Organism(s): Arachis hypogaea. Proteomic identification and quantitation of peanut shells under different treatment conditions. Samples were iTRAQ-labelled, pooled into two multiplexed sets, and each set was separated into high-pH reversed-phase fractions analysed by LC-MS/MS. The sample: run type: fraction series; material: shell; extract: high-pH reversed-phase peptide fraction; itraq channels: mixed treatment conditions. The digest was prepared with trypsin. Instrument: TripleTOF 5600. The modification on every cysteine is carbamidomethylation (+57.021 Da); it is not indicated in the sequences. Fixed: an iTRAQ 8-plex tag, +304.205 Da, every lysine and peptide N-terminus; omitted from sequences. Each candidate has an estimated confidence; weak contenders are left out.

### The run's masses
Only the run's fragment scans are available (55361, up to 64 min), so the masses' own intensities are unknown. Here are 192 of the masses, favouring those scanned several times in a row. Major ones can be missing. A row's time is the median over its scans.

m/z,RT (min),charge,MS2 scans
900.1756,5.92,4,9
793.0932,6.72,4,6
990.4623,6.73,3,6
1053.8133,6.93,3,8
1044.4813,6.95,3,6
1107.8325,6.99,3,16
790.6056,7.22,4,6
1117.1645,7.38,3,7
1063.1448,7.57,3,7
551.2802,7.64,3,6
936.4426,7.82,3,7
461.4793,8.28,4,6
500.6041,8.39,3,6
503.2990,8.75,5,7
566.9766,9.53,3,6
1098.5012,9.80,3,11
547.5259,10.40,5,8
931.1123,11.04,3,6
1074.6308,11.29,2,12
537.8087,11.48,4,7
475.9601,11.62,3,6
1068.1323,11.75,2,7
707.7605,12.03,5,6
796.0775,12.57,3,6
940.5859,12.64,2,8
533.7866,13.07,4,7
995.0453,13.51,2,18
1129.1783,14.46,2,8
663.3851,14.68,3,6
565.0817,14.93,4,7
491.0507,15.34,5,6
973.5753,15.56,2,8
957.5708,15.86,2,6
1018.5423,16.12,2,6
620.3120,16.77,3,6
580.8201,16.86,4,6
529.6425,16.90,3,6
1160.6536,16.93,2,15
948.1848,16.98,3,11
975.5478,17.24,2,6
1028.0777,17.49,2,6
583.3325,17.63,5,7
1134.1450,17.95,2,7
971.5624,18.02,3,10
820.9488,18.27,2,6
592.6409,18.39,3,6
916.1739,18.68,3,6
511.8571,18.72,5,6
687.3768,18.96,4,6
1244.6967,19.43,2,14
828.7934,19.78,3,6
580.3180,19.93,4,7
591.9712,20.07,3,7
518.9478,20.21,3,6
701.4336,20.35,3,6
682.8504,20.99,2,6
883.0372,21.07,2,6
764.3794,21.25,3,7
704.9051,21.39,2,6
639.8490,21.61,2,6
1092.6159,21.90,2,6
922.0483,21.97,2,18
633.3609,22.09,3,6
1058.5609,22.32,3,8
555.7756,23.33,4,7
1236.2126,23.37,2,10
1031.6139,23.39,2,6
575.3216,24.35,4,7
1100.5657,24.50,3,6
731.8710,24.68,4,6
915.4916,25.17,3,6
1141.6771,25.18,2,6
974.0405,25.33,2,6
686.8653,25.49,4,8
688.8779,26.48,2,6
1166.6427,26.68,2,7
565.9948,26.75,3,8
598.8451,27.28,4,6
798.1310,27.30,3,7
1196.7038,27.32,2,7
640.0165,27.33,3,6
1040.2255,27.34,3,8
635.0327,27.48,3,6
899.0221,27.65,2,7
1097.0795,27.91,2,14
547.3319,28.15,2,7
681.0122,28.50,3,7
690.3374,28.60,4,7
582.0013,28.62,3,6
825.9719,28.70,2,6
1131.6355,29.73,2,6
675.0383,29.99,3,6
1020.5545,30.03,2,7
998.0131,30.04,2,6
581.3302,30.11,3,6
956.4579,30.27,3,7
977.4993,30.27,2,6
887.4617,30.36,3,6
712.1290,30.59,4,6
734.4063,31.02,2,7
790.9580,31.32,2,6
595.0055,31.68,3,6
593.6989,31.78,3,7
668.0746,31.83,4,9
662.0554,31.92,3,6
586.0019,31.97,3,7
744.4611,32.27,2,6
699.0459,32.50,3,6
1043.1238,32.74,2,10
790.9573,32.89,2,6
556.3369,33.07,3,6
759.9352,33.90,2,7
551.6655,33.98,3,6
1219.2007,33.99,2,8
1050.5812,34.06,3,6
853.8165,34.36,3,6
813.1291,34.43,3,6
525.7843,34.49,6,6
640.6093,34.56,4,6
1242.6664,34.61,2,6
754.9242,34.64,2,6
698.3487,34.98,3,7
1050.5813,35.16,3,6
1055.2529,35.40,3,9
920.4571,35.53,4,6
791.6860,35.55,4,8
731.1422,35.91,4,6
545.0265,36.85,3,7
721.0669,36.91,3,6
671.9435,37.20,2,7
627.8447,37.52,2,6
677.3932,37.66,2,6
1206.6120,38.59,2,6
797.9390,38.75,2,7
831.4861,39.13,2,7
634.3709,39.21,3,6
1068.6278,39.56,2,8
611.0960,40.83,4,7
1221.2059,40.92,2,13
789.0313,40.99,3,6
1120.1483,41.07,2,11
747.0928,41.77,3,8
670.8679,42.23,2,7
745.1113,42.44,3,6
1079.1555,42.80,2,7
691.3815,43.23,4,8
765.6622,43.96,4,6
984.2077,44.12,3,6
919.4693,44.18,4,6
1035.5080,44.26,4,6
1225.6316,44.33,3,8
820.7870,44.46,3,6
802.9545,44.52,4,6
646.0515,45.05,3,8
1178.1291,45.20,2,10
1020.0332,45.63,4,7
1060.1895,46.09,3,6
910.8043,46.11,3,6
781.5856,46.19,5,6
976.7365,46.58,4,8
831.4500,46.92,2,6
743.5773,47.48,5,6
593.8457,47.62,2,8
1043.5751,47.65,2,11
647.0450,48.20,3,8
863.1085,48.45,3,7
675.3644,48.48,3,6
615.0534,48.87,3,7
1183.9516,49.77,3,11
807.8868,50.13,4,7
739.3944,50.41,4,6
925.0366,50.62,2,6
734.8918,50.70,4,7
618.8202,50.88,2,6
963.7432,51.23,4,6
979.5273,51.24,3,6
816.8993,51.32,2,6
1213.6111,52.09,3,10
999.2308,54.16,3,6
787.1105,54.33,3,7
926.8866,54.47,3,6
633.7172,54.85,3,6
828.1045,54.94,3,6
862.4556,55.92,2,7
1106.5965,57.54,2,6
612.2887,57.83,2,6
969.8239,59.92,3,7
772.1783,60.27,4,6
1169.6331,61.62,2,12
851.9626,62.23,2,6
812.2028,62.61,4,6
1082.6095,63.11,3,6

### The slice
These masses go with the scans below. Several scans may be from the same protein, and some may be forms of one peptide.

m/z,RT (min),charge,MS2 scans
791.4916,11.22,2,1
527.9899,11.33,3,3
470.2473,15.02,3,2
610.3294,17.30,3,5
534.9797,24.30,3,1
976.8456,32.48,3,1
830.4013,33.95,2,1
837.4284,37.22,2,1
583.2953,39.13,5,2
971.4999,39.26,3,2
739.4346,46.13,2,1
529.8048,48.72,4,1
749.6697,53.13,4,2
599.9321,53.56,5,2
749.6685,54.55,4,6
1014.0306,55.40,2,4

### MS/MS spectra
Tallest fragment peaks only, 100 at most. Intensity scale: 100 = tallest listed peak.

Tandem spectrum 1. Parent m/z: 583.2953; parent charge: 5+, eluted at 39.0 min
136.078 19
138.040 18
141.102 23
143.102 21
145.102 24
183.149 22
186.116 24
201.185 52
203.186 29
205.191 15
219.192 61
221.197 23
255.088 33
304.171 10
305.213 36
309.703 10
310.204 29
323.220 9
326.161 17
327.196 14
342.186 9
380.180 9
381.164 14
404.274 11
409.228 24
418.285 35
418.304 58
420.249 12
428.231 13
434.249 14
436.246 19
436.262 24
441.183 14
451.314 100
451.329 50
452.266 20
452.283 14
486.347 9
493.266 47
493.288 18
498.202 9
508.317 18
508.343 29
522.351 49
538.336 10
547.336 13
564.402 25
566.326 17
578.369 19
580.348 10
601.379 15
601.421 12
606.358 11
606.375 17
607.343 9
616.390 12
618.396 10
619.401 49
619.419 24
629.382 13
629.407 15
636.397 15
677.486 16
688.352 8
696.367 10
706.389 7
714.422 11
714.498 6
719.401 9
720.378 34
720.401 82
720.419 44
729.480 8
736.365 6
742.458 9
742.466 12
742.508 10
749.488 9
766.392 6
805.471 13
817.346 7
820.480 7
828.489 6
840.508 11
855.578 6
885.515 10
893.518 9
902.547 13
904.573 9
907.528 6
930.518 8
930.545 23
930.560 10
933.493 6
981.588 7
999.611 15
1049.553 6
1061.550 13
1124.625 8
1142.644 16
Fragment assignments: 451.314 = y1+; 720.401 = b4+; 522.351 = y2+; 619.401 = y3+; 493.266 = b2+; 310.204 = y3++; 930.545 = b6+; 578.369 = a3+; 436.246 = b1+; 1061.550 = b7+; 805.471 = y5+; 606.358 = b3+
Peptide matches:
* MGINPIMMSAGELESGNAGEPAK: 90%
From: Ribulose bisphosphate carboxylase/oxygenase activase, chloroplastic (Ahy_A02g007075, A0A445EBQ2)
Likely also present: LPNLLSGLQGK (3+), giving 629.382 = b3+; 636.397 = y3+; 742.466 = b4+; 999.611 = b7+

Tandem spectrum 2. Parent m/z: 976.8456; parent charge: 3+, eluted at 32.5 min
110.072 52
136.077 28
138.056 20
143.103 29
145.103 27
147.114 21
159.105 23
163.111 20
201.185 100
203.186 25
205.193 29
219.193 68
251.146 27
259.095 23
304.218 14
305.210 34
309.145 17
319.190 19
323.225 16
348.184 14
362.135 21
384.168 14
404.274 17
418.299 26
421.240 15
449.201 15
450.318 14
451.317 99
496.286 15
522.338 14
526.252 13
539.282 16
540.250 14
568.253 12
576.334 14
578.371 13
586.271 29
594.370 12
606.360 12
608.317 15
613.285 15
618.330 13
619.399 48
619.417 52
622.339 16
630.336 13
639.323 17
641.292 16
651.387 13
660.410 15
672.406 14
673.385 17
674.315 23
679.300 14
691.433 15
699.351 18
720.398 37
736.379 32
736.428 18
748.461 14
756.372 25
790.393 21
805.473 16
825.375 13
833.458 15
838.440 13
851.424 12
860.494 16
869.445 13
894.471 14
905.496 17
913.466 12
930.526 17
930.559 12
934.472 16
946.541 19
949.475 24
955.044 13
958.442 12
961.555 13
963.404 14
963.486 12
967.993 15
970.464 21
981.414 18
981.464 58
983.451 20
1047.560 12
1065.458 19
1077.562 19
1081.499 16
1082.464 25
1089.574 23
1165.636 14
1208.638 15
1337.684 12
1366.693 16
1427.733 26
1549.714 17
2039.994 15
Against scan 1, the neutral mass is about 16.07 Da heavier. Recurring here: that scan's b3+, b4+, b6+, y1+ and y5+.
Fragment assignments: 451.317 = y1+; 619.417 = y3+; 720.398 = b4+; 1077.562 = b7+; 930.526 = b6+; 805.473 = y5+; 1366.693 = b10+; 1208.638 = b8+; 748.461 = y4+; 578.371 = a3+; 1047.560 = y8+; 606.360 = b3+
Peptide matches:
* MGINPIM(ox)MSAGELESGNAGEPAK: 95%
From: Ribulose bisphosphate carboxylase/oxygenase activase, chloroplastic (Ahy_A02g007075, A0A445EBQ2)

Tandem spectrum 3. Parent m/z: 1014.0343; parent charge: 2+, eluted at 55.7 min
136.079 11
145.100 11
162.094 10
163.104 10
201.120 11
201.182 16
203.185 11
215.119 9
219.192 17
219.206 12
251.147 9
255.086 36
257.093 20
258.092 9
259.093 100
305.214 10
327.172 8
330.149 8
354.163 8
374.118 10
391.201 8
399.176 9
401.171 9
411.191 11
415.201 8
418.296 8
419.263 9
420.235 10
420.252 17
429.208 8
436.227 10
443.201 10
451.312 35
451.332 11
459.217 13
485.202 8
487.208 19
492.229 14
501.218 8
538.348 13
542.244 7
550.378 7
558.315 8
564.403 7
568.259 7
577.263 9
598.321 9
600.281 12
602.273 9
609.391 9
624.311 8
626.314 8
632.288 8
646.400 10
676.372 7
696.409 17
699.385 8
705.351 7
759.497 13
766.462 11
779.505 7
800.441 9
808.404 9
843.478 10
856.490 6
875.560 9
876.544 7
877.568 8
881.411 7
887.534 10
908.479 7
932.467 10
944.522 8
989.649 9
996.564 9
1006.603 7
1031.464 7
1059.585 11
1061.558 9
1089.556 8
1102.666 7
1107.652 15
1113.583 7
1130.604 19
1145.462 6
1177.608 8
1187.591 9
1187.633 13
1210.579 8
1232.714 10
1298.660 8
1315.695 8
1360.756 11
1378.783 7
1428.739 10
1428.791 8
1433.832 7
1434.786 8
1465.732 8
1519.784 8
Fragment assignments: -
Peptide matches: no confident match

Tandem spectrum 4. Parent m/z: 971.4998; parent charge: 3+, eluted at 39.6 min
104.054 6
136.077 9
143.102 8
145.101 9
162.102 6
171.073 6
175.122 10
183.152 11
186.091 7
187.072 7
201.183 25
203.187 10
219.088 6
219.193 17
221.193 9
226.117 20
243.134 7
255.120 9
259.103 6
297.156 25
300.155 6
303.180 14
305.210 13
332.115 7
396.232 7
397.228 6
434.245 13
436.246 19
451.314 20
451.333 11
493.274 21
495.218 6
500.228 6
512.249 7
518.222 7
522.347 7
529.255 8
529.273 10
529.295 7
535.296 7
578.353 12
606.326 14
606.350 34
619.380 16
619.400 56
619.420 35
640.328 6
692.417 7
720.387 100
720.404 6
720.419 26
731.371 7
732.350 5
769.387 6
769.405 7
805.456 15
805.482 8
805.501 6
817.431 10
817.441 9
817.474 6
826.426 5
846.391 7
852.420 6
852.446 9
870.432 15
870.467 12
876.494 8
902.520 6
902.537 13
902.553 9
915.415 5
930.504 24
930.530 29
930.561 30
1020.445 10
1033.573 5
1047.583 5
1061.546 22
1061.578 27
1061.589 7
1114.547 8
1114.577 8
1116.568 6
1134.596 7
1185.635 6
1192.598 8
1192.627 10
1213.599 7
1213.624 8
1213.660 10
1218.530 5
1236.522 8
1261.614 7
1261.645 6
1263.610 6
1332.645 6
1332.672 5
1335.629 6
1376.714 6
Same neutral mass as scan 1, in a different charge state. Shared peaks include that scan's b2+, b3+, b4+, b6+, y1+, y2+, y3+ and y5+.
Fragment assignments: 619.400 = y3+; 606.350 = b3+; 930.530 = b6+; 1061.578 = b7+; 493.274 = b2+; 451.314 = y1+; 436.246 = b1+; 305.210 = whole tag; 902.537 = a6+; 578.353 = a3+; 817.431 = y14++; 1192.627 = b8+; 817.441 = b5+; 876.494 = y6+; 805.482 = y5+; 1134.596 = y9+; 522.347 = y2+; 259.103 = int SGN; 720.404 = b4+; 104.054 = M immonium; 852.420 = y15-NH3++; 1116.568 = y9-H2O+; 1376.714 = y11+; 1261.645 = b9-H2O+; 300.155 = int GEL; 1332.672 = b10-H2O+; 1047.583 = y8+; 1033.573 = a7+
Peptide matches:
* MGINPIMMSAGELESGNAGEPAK: 99%
From: Ribulose bisphosphate carboxylase/oxygenase activase, chloroplastic (Ahy_A02g007075, A0A445EBQ2)
Likely also present: ETAYTPFVPQAVLPSSYTASEVDTSSDTTPEQR (4+), giving 535.296 = b2+; 846.391 = y7+; 1020.445 = y9+; 1213.624 = b8+; 1236.522 = y11+

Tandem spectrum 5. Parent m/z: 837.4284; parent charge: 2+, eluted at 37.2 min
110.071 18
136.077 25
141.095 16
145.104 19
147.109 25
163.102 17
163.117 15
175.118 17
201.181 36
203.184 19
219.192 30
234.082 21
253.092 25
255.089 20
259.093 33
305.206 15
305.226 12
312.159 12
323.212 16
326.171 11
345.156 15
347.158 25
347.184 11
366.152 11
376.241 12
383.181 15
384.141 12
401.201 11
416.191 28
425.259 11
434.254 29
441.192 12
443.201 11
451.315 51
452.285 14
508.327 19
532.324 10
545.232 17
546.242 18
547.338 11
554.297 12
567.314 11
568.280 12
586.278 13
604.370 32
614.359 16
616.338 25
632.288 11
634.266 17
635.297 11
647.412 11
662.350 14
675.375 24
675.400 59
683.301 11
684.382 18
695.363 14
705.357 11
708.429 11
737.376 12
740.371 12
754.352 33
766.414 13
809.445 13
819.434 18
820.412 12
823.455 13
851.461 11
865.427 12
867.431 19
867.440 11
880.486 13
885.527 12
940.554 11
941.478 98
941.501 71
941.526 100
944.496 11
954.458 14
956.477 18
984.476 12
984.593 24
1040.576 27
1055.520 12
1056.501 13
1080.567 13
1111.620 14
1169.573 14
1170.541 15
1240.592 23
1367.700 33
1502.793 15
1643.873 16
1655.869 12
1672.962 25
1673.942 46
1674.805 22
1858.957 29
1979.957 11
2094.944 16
Fragment assignments: -
Peptide matches: unassigned

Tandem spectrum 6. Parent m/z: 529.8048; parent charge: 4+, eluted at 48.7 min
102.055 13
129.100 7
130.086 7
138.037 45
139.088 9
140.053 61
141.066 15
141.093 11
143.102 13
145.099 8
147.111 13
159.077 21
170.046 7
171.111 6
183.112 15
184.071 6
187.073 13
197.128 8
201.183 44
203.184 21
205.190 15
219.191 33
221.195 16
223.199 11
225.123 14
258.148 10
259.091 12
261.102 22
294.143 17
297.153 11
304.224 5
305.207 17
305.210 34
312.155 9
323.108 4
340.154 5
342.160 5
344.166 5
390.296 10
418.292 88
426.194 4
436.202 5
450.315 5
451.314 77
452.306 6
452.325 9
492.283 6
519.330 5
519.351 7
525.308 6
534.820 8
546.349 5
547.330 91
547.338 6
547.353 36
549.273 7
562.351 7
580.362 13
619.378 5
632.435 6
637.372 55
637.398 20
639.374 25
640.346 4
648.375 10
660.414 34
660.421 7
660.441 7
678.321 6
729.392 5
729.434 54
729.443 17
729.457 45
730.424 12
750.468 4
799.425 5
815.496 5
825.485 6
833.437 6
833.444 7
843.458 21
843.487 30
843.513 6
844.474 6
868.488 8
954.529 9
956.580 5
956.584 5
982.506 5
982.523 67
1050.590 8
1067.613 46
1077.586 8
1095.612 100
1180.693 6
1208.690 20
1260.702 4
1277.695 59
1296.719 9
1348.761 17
Fragment assignments: -
Peptide matches: no confident match

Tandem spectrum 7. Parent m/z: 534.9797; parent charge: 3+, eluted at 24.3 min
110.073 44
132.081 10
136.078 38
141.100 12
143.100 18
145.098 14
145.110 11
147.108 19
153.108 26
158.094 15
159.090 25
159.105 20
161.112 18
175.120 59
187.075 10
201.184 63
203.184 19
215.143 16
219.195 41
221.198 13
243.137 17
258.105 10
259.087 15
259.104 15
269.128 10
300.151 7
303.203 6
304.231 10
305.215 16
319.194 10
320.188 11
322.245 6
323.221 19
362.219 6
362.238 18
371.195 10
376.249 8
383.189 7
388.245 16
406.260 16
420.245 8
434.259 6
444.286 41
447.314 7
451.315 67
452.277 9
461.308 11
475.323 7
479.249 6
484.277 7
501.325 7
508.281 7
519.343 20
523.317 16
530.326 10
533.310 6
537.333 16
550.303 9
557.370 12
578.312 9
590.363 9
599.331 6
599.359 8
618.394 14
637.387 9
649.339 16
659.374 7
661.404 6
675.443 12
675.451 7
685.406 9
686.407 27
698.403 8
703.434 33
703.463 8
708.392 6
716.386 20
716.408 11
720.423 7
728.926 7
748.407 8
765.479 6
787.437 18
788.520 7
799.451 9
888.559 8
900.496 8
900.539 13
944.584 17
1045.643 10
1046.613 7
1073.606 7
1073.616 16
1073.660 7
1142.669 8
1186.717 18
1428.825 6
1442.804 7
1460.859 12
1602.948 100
Fragment assignments: 1602.948 = prec+; 175.120 = y1+; 444.286 = b5++; 703.434 = b3+; 686.407 = b3-NH3+; 716.386 = y6+; 787.437 = y7+; 1186.717 = b8+; 944.584 = b6+; 1073.616 = b7+; 158.094 = y1-NH3+; 557.370 = b2-NH3+; 675.443 = a3+; 461.308 = b1+; 530.326 = y4+; 258.105 = int AGE; 659.374 = y5+; 1428.825 = b10+
Peptide matches:
* RLELAGELLER: 99%
From: DNA-directed RNA polymerase subunit beta (Ahy_B10g104612, A0A444X610)

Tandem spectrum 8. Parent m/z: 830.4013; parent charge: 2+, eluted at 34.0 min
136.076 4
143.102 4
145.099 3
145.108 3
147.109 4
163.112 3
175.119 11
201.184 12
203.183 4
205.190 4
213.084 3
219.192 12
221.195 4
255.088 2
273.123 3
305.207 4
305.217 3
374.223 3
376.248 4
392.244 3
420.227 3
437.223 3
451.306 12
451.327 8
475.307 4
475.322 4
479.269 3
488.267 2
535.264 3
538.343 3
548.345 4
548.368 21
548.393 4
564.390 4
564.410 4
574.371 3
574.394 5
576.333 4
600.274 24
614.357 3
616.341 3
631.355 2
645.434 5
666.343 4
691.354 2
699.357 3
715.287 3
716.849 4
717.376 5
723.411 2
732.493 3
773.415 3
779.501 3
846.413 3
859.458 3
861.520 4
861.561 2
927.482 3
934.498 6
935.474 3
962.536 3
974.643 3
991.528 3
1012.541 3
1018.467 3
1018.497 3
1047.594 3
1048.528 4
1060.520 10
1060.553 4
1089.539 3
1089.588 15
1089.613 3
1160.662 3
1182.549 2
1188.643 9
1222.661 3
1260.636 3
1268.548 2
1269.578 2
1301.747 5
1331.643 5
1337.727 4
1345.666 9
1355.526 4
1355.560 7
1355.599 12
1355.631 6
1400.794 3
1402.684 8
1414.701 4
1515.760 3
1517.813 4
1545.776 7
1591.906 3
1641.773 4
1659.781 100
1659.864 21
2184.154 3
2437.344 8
Fragment assignments: 1659.781 = prec+; 600.274 = y4+; 175.119 = y1+; 1060.520 = b7+; 136.076 = Y immonium; 392.244 = b1+; 699.357 = b4+; 273.123 = y2-NH3+; 715.287 = y5+; 479.269 = b2+; 846.413 = b5+; 1018.467 = y8+; 927.482 = b6-H2O+; 1268.548 = y10+
Peptide matches:
* SSYGFVDYFDR: 90%
From: RRM domain-containing protein (Ahy_A01g001734, A0A445EPN4)

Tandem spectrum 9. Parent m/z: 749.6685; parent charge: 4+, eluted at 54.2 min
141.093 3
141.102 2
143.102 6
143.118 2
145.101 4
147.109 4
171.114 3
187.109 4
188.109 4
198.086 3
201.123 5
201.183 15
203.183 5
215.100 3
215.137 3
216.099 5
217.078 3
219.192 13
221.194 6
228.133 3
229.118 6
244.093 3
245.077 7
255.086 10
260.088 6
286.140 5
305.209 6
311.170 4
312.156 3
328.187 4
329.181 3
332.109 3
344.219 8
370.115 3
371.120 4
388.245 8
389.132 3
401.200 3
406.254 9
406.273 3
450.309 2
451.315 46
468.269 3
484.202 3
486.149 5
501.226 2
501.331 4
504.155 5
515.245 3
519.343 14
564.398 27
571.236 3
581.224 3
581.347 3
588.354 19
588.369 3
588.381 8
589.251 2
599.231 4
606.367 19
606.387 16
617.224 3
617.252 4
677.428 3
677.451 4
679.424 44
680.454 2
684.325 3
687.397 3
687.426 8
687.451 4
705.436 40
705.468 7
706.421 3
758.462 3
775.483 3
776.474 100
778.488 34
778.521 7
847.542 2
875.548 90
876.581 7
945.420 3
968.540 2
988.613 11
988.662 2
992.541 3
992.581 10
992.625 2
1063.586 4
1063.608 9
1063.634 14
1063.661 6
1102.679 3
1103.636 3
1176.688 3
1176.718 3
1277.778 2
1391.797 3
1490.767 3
Fragment assignments: 776.474 = b5+; 875.548 = b6+; 451.315 = y1+; 679.424 = y3+; 705.436 = b4+; 778.488 = y4+; 564.398 = y2+; 606.367 = b3+; 1063.634 = y7+; 519.343 = b2+; 988.613 = b7+; 992.581 = y6+; 406.254 = b1+; 687.426 = b4-H2O+; 260.088 = int SGD; 229.118 = int DI; 305.209 = whole tag; 201.123 = int LS; 216.099 = int NT; 286.140 = int GDI; 328.187 = int VDL; 501.331 = b2-H2O+; 311.170 = int INT-H2O; 228.133 = int IN; 687.397 = y10-H2O++; 1176.718 = y8+; 217.078 = int ES; 401.200 = int TIAD; 244.093 = int NE; 1102.679 = b8+; 215.100 = int DV; 1391.797 = y10+; 215.137 = int TI; 758.462 = b5-H2O+; 198.086 = int NT-H2O; 588.369 = b3-H2O+; 329.181 = int INT; 1490.767 = b12+; 1277.778 = y9+
Peptide matches:
* TLSVAVINESGDINTIADVVDLK picked at isotope +1: 90%
From: a variant or close relative of Legume lectin domain-containing protein (Ahy_A09g041435, A0A445BCW5)

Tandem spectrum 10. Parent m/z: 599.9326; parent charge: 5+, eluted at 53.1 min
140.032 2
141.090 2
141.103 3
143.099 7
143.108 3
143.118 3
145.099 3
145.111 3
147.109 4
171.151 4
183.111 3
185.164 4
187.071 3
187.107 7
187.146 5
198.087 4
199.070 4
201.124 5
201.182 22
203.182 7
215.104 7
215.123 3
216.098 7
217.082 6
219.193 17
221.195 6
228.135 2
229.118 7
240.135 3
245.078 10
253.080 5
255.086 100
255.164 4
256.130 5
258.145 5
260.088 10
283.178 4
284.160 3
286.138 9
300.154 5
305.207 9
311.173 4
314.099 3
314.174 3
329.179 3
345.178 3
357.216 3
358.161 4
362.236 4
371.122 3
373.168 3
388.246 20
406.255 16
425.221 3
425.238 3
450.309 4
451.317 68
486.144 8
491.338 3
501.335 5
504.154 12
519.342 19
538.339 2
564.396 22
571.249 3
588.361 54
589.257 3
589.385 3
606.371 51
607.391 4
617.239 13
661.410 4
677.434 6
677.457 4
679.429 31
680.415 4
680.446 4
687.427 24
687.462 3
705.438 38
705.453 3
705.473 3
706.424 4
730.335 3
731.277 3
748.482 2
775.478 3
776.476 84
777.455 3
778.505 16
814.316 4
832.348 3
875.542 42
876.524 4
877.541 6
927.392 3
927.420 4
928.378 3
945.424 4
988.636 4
Fragment assignments: 776.476 = b5+; 451.317 = y1+; 588.361 = b3-H2O+; 606.371 = b3+; 875.542 = b6+; 705.438 = b4+; 679.429 = y3+; 687.427 = b4-H2O+; 564.396 = y2+; 519.342 = b2+; 778.505 = y4+; 406.255 = b1+; 286.138 = int GDI; 187.107 = int SV; 229.118 = int DI; 216.098 = int TN; 501.335 = b2-H2O+; 258.145 = int SVA; 198.087 = int TN-H2O; 661.410 = y3-H2O+; 240.135 = int SVA-H2O; 491.338 = a2+; 748.482 = a5+; 228.135 = int QV
Peptide matches:
* TLSVAVTNDNGDITTIAQVVDLK: 90%
From: Galactose-binding lectin (P02872)

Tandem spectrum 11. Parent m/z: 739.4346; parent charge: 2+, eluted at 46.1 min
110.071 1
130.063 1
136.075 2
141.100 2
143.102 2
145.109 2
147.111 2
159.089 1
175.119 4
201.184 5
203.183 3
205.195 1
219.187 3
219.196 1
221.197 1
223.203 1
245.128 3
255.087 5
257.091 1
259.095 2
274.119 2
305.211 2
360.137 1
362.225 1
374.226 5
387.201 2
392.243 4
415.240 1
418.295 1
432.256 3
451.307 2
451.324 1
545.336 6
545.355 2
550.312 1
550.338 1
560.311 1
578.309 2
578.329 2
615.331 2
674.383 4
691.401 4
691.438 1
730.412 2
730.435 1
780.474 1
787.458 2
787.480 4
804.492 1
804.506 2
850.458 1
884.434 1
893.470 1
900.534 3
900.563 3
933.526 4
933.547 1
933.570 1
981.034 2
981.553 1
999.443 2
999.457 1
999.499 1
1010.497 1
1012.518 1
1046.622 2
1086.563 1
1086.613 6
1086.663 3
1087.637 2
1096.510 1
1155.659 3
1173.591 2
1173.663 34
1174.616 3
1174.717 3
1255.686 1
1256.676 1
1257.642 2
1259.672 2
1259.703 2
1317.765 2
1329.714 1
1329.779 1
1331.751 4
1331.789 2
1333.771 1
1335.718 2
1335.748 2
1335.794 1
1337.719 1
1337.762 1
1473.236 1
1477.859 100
Fragment assignments: 1477.859 = prec+; 545.336 = y5+; 1086.613 = y9+; 392.243 = b1+; 175.119 = y1+; 691.401 = b3+; 674.383 = y6+; 933.526 = b5+; 900.563 = y8+; 245.128 = y2-NH3+; 432.256 = y4+; 787.458 = y7+; 305.211 = whole tag; 578.329 = b2+; 1046.622 = b6+; 730.435 = prec-H2O++; 560.311 = b2-H2O+; 550.338 = a2+; 804.492 = b4+; 159.089 = W immonium
Peptide matches:
* SWLLELGLSR: 99%
From: SAM domain-containing protein (Ahy_Scaffold8g108534, A0A444WNF1)

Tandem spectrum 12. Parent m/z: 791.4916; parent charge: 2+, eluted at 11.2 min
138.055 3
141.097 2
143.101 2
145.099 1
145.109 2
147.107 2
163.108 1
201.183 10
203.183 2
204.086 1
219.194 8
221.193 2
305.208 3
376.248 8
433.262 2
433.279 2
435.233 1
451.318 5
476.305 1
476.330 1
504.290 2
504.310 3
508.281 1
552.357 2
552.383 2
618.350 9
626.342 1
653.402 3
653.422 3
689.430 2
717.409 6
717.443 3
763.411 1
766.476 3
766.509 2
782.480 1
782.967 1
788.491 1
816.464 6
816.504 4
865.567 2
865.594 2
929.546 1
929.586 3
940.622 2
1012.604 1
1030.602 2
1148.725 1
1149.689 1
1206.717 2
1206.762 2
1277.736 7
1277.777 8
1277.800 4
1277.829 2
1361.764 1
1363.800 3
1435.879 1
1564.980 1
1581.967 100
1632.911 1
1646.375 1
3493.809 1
Fragment assignments: 618.350 = b4+; 376.248 = b1+; 717.409 = b5+; 451.318 = y1+; 816.504 = b6+; 929.586 = b7+; 653.422 = y3+; 504.310 = b3+; 1206.717 = y9+; 865.567 = y5+; 552.357 = y2+; 766.509 = y4+; 1030.602 = b8+; 689.430 = a5+; 433.279 = b2+; 782.480 = prec-H2O++; 476.305 = a3+; 788.491 = a6+; 782.967 = prec-NH3++; 1012.604 = b8-H2O+
Peptide matches:
* AGANVVLTTK: 99%
From: T-complex protein 1 subunit alpha (DS421_19g665180, A0A6B9VD42)

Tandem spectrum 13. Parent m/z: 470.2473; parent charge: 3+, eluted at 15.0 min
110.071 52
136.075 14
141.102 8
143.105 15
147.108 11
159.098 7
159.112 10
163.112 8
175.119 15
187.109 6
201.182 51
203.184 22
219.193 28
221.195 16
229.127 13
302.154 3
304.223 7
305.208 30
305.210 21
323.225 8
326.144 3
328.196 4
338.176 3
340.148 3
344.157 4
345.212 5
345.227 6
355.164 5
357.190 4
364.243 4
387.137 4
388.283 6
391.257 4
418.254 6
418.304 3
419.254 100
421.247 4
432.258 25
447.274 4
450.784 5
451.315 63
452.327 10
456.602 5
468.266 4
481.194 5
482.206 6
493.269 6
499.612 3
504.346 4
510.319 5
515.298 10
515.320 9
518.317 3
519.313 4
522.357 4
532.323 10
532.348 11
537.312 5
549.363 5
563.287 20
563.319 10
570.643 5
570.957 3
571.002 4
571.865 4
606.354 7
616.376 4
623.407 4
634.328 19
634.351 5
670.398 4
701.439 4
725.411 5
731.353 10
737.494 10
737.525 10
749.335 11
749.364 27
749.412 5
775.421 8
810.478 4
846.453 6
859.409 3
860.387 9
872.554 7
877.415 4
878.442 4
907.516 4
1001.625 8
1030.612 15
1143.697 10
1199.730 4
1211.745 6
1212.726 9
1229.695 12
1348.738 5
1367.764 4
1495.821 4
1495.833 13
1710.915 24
Fragment assignments: 419.254 = b1+; 749.364 = y7+; 432.258 = y4+; 305.210 = whole tag; 563.287 = y5+; 634.328 = y6+; 175.119 = y1+; 229.127 = y2-NH3+; 532.348 = b2+; 731.353 = y7-H2O+; 515.320 = b2-NH3+; 860.387 = y8-NH3+; 775.421 = b4+; 345.227 = y3+; 846.453 = b5+; 328.196 = y3-NH3+; 391.257 = a1+; 504.346 = a2+; 877.415 = y8+; 859.409 = y8-H2O+
Peptide matches:
* NLQDAMSVAR: 99%
From: T-complex protein 1 subunit gamma (Ahy_B09g097473, A0A444XPS3)

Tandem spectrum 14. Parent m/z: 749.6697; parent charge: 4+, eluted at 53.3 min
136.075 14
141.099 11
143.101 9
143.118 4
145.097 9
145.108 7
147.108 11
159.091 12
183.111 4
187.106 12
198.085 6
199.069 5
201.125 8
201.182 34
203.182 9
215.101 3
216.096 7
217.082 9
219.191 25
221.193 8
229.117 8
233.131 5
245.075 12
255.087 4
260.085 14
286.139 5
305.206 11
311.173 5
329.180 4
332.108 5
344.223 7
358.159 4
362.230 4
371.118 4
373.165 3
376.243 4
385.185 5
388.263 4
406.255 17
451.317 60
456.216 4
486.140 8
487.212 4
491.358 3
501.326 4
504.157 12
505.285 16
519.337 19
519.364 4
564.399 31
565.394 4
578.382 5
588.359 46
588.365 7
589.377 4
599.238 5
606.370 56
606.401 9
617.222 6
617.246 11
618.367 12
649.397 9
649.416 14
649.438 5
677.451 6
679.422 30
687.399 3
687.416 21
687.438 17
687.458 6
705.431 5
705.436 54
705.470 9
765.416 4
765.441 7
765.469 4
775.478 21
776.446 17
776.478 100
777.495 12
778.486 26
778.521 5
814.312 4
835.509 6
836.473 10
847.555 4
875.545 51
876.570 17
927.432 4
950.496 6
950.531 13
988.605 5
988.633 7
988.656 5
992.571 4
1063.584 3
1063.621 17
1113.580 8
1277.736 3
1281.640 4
Fragment assignments: 776.478 = b5+; 451.317 = y1+; 606.370 = b3+; 705.436 = b4+; 875.545 = b6+; 564.399 = y2+; 679.422 = y3+; 778.486 = y4+; 519.337 = b2+; 1063.621 = y7+; 687.438 = b4-H2O+; 406.255 = b1+; 260.085 = int SGD; 187.106 = int SV; 229.117 = int DI; 216.096 = int NT; 988.633 = b7+; 588.365 = b3-H2O+; 198.085 = int NT-H2O; 578.382 = a3+; 329.180 = int INT; 992.571 = y6+; 501.326 = b2-H2O+; 373.165 = int SGDI; 1277.736 = y9+; 687.399 = y10-H2O++; 215.101 = int DV
Peptide matches:
* TLSVAVINESGDINTIADVVDLK picked at isotope +1: 90%
From: a variant or close relative of Legume lectin domain-containing protein (Ahy_A09g041435, A0A445BCW5)

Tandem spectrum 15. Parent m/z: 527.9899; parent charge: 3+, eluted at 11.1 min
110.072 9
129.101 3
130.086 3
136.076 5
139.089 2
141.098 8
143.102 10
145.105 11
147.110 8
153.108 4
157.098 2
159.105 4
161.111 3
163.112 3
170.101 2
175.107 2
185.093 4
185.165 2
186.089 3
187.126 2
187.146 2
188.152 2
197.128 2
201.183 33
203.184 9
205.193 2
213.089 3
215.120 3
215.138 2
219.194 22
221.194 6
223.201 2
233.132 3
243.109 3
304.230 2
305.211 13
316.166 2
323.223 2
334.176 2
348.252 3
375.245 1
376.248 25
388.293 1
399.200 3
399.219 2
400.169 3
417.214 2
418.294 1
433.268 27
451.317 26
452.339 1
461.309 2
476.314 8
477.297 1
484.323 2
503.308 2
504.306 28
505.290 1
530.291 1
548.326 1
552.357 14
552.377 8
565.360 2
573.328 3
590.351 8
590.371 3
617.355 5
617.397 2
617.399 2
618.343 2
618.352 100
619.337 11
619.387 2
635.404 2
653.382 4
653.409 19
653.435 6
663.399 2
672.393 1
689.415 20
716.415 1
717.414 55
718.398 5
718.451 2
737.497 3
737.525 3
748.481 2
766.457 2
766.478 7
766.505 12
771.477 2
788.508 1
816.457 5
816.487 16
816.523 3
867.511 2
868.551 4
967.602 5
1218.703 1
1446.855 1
Same neutral mass as scan 12, at another charge and at about the same time. Shared peaks include scan 12's b3+, b4+, b5+, b6+, y1+, y2+, y3+ and y4+.
Fragment assignments: 618.352 = b4+; 717.414 = b5+; 504.306 = b3+; 433.268 = b2+; 451.317 = y1+; 376.248 = b1+; 653.409 = y3+; 816.487 = b6+; 552.357 = y2+; 305.211 = whole tag; 766.505 = y4+; 476.314 = a3+; 590.351 = a4+; 348.252 = a1+; 243.109 = int GAN; 215.138 = int LT; 635.404 = y3-H2O+; 197.128 = int LT-H2O; 748.481 = y4-H2O+; 375.245 = y4-NH3++
Peptide matches:
* AGANVVLTTK: 99%
From: T-complex protein 1 subunit alpha (DS421_19g665180, A0A6B9VD42)

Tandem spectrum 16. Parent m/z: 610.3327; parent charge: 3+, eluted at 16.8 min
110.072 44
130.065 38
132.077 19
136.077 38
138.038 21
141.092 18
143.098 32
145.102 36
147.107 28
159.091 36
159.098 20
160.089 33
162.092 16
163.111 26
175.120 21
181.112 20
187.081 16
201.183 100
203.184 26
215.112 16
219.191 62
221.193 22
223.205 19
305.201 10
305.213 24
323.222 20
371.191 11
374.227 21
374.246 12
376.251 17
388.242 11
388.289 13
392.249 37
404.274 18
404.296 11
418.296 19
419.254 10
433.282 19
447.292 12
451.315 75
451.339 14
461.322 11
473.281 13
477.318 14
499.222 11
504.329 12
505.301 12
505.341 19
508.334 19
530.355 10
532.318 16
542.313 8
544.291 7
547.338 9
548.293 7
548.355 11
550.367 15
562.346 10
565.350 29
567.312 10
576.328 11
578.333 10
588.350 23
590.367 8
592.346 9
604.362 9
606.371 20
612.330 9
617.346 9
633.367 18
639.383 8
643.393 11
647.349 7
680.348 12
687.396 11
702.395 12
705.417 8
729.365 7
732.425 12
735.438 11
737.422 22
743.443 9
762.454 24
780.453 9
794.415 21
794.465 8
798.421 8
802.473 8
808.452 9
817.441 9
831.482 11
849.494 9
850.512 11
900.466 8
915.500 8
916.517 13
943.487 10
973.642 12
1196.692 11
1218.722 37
Fragment assignments: 451.315 = y1+; 392.249 = b1+; 159.091 = W immonium; 565.350 = y3+; 762.454 = b5+; 588.350 = b3-H2O+; 737.422 = y5+; 794.415 = y6+; 606.371 = b3+; 508.334 = y2+; 831.482 = b6-H2O+; 849.494 = b6+; 612.330 = y10++
Peptide matches:
* SITVGSWGGN(deam)GGK: 95%
From: Mannose/glucose-specific lectin (Ahy_B08g094411, A0A444Y8T9)

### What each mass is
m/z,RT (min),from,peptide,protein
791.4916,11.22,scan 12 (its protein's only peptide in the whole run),AGANVVLTTK,T-complex protein 1 subunit alpha (A0A6B9VD42) (rests on one peptide)
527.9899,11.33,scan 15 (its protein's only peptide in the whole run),AGANVVLTTK,T-complex protein 1 subunit alpha (A0A6B9VD42) (rests on one peptide)
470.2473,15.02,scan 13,NLQDAMSVAR,T-complex protein 1 subunit gamma (A0A444XPS3)
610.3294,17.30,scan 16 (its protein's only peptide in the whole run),SITVGSWGGN(deam)GGK,Mannose/glucose-specific lectin (A0A444Y8T9) (rests on one peptide)
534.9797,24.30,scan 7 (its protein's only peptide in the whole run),RLELAGELLER,DNA-directed RNA polymerase subunit beta (A0A444X610) (rests on one peptide)
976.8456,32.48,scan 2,MGINPIM(ox)MSAGELESGNAGEPAK,"Ribulose bisphosphate carboxylase/oxygenase activase, chloroplastic (A0A445EBQ2)"
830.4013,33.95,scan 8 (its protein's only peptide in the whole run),SSYGFVDYFDR,RRM domain-containing protein (A0A445EPN4) (rests on one peptide)
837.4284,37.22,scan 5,unlabelled,-
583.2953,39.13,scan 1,MGINPIMMSAGELESGNAGEPAK,"Ribulose bisphosphate carboxylase/oxygenase activase, chloroplastic (A0A445EBQ2)"
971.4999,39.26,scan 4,MGINPIMMSAGELESGNAGEPAK,"Ribulose bisphosphate carboxylase/oxygenase activase, chloroplastic (A0A445EBQ2)"
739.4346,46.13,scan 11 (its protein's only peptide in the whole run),SWLLELGLSR,SAM domain-containing protein (A0A444WNF1) (rests on one peptide)
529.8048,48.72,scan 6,unlabelled,-
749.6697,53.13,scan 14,TLSVAVINESGDINTIADVVDLK picked at isotope +1,a variant or close relative of Legume lectin domain-containing protein (A0A445BCW5)
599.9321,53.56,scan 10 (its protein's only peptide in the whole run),TLSVAVTNDNGDITTIAQVVDLK,Galactose-binding lectin (P02872) (rests on one peptide)
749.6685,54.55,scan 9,TLSVAVINESGDINTIADVVDLK picked at isotope +1,a variant or close relative of Legume lectin domain-containing protein (A0A445BCW5)
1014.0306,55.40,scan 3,unlabelled,-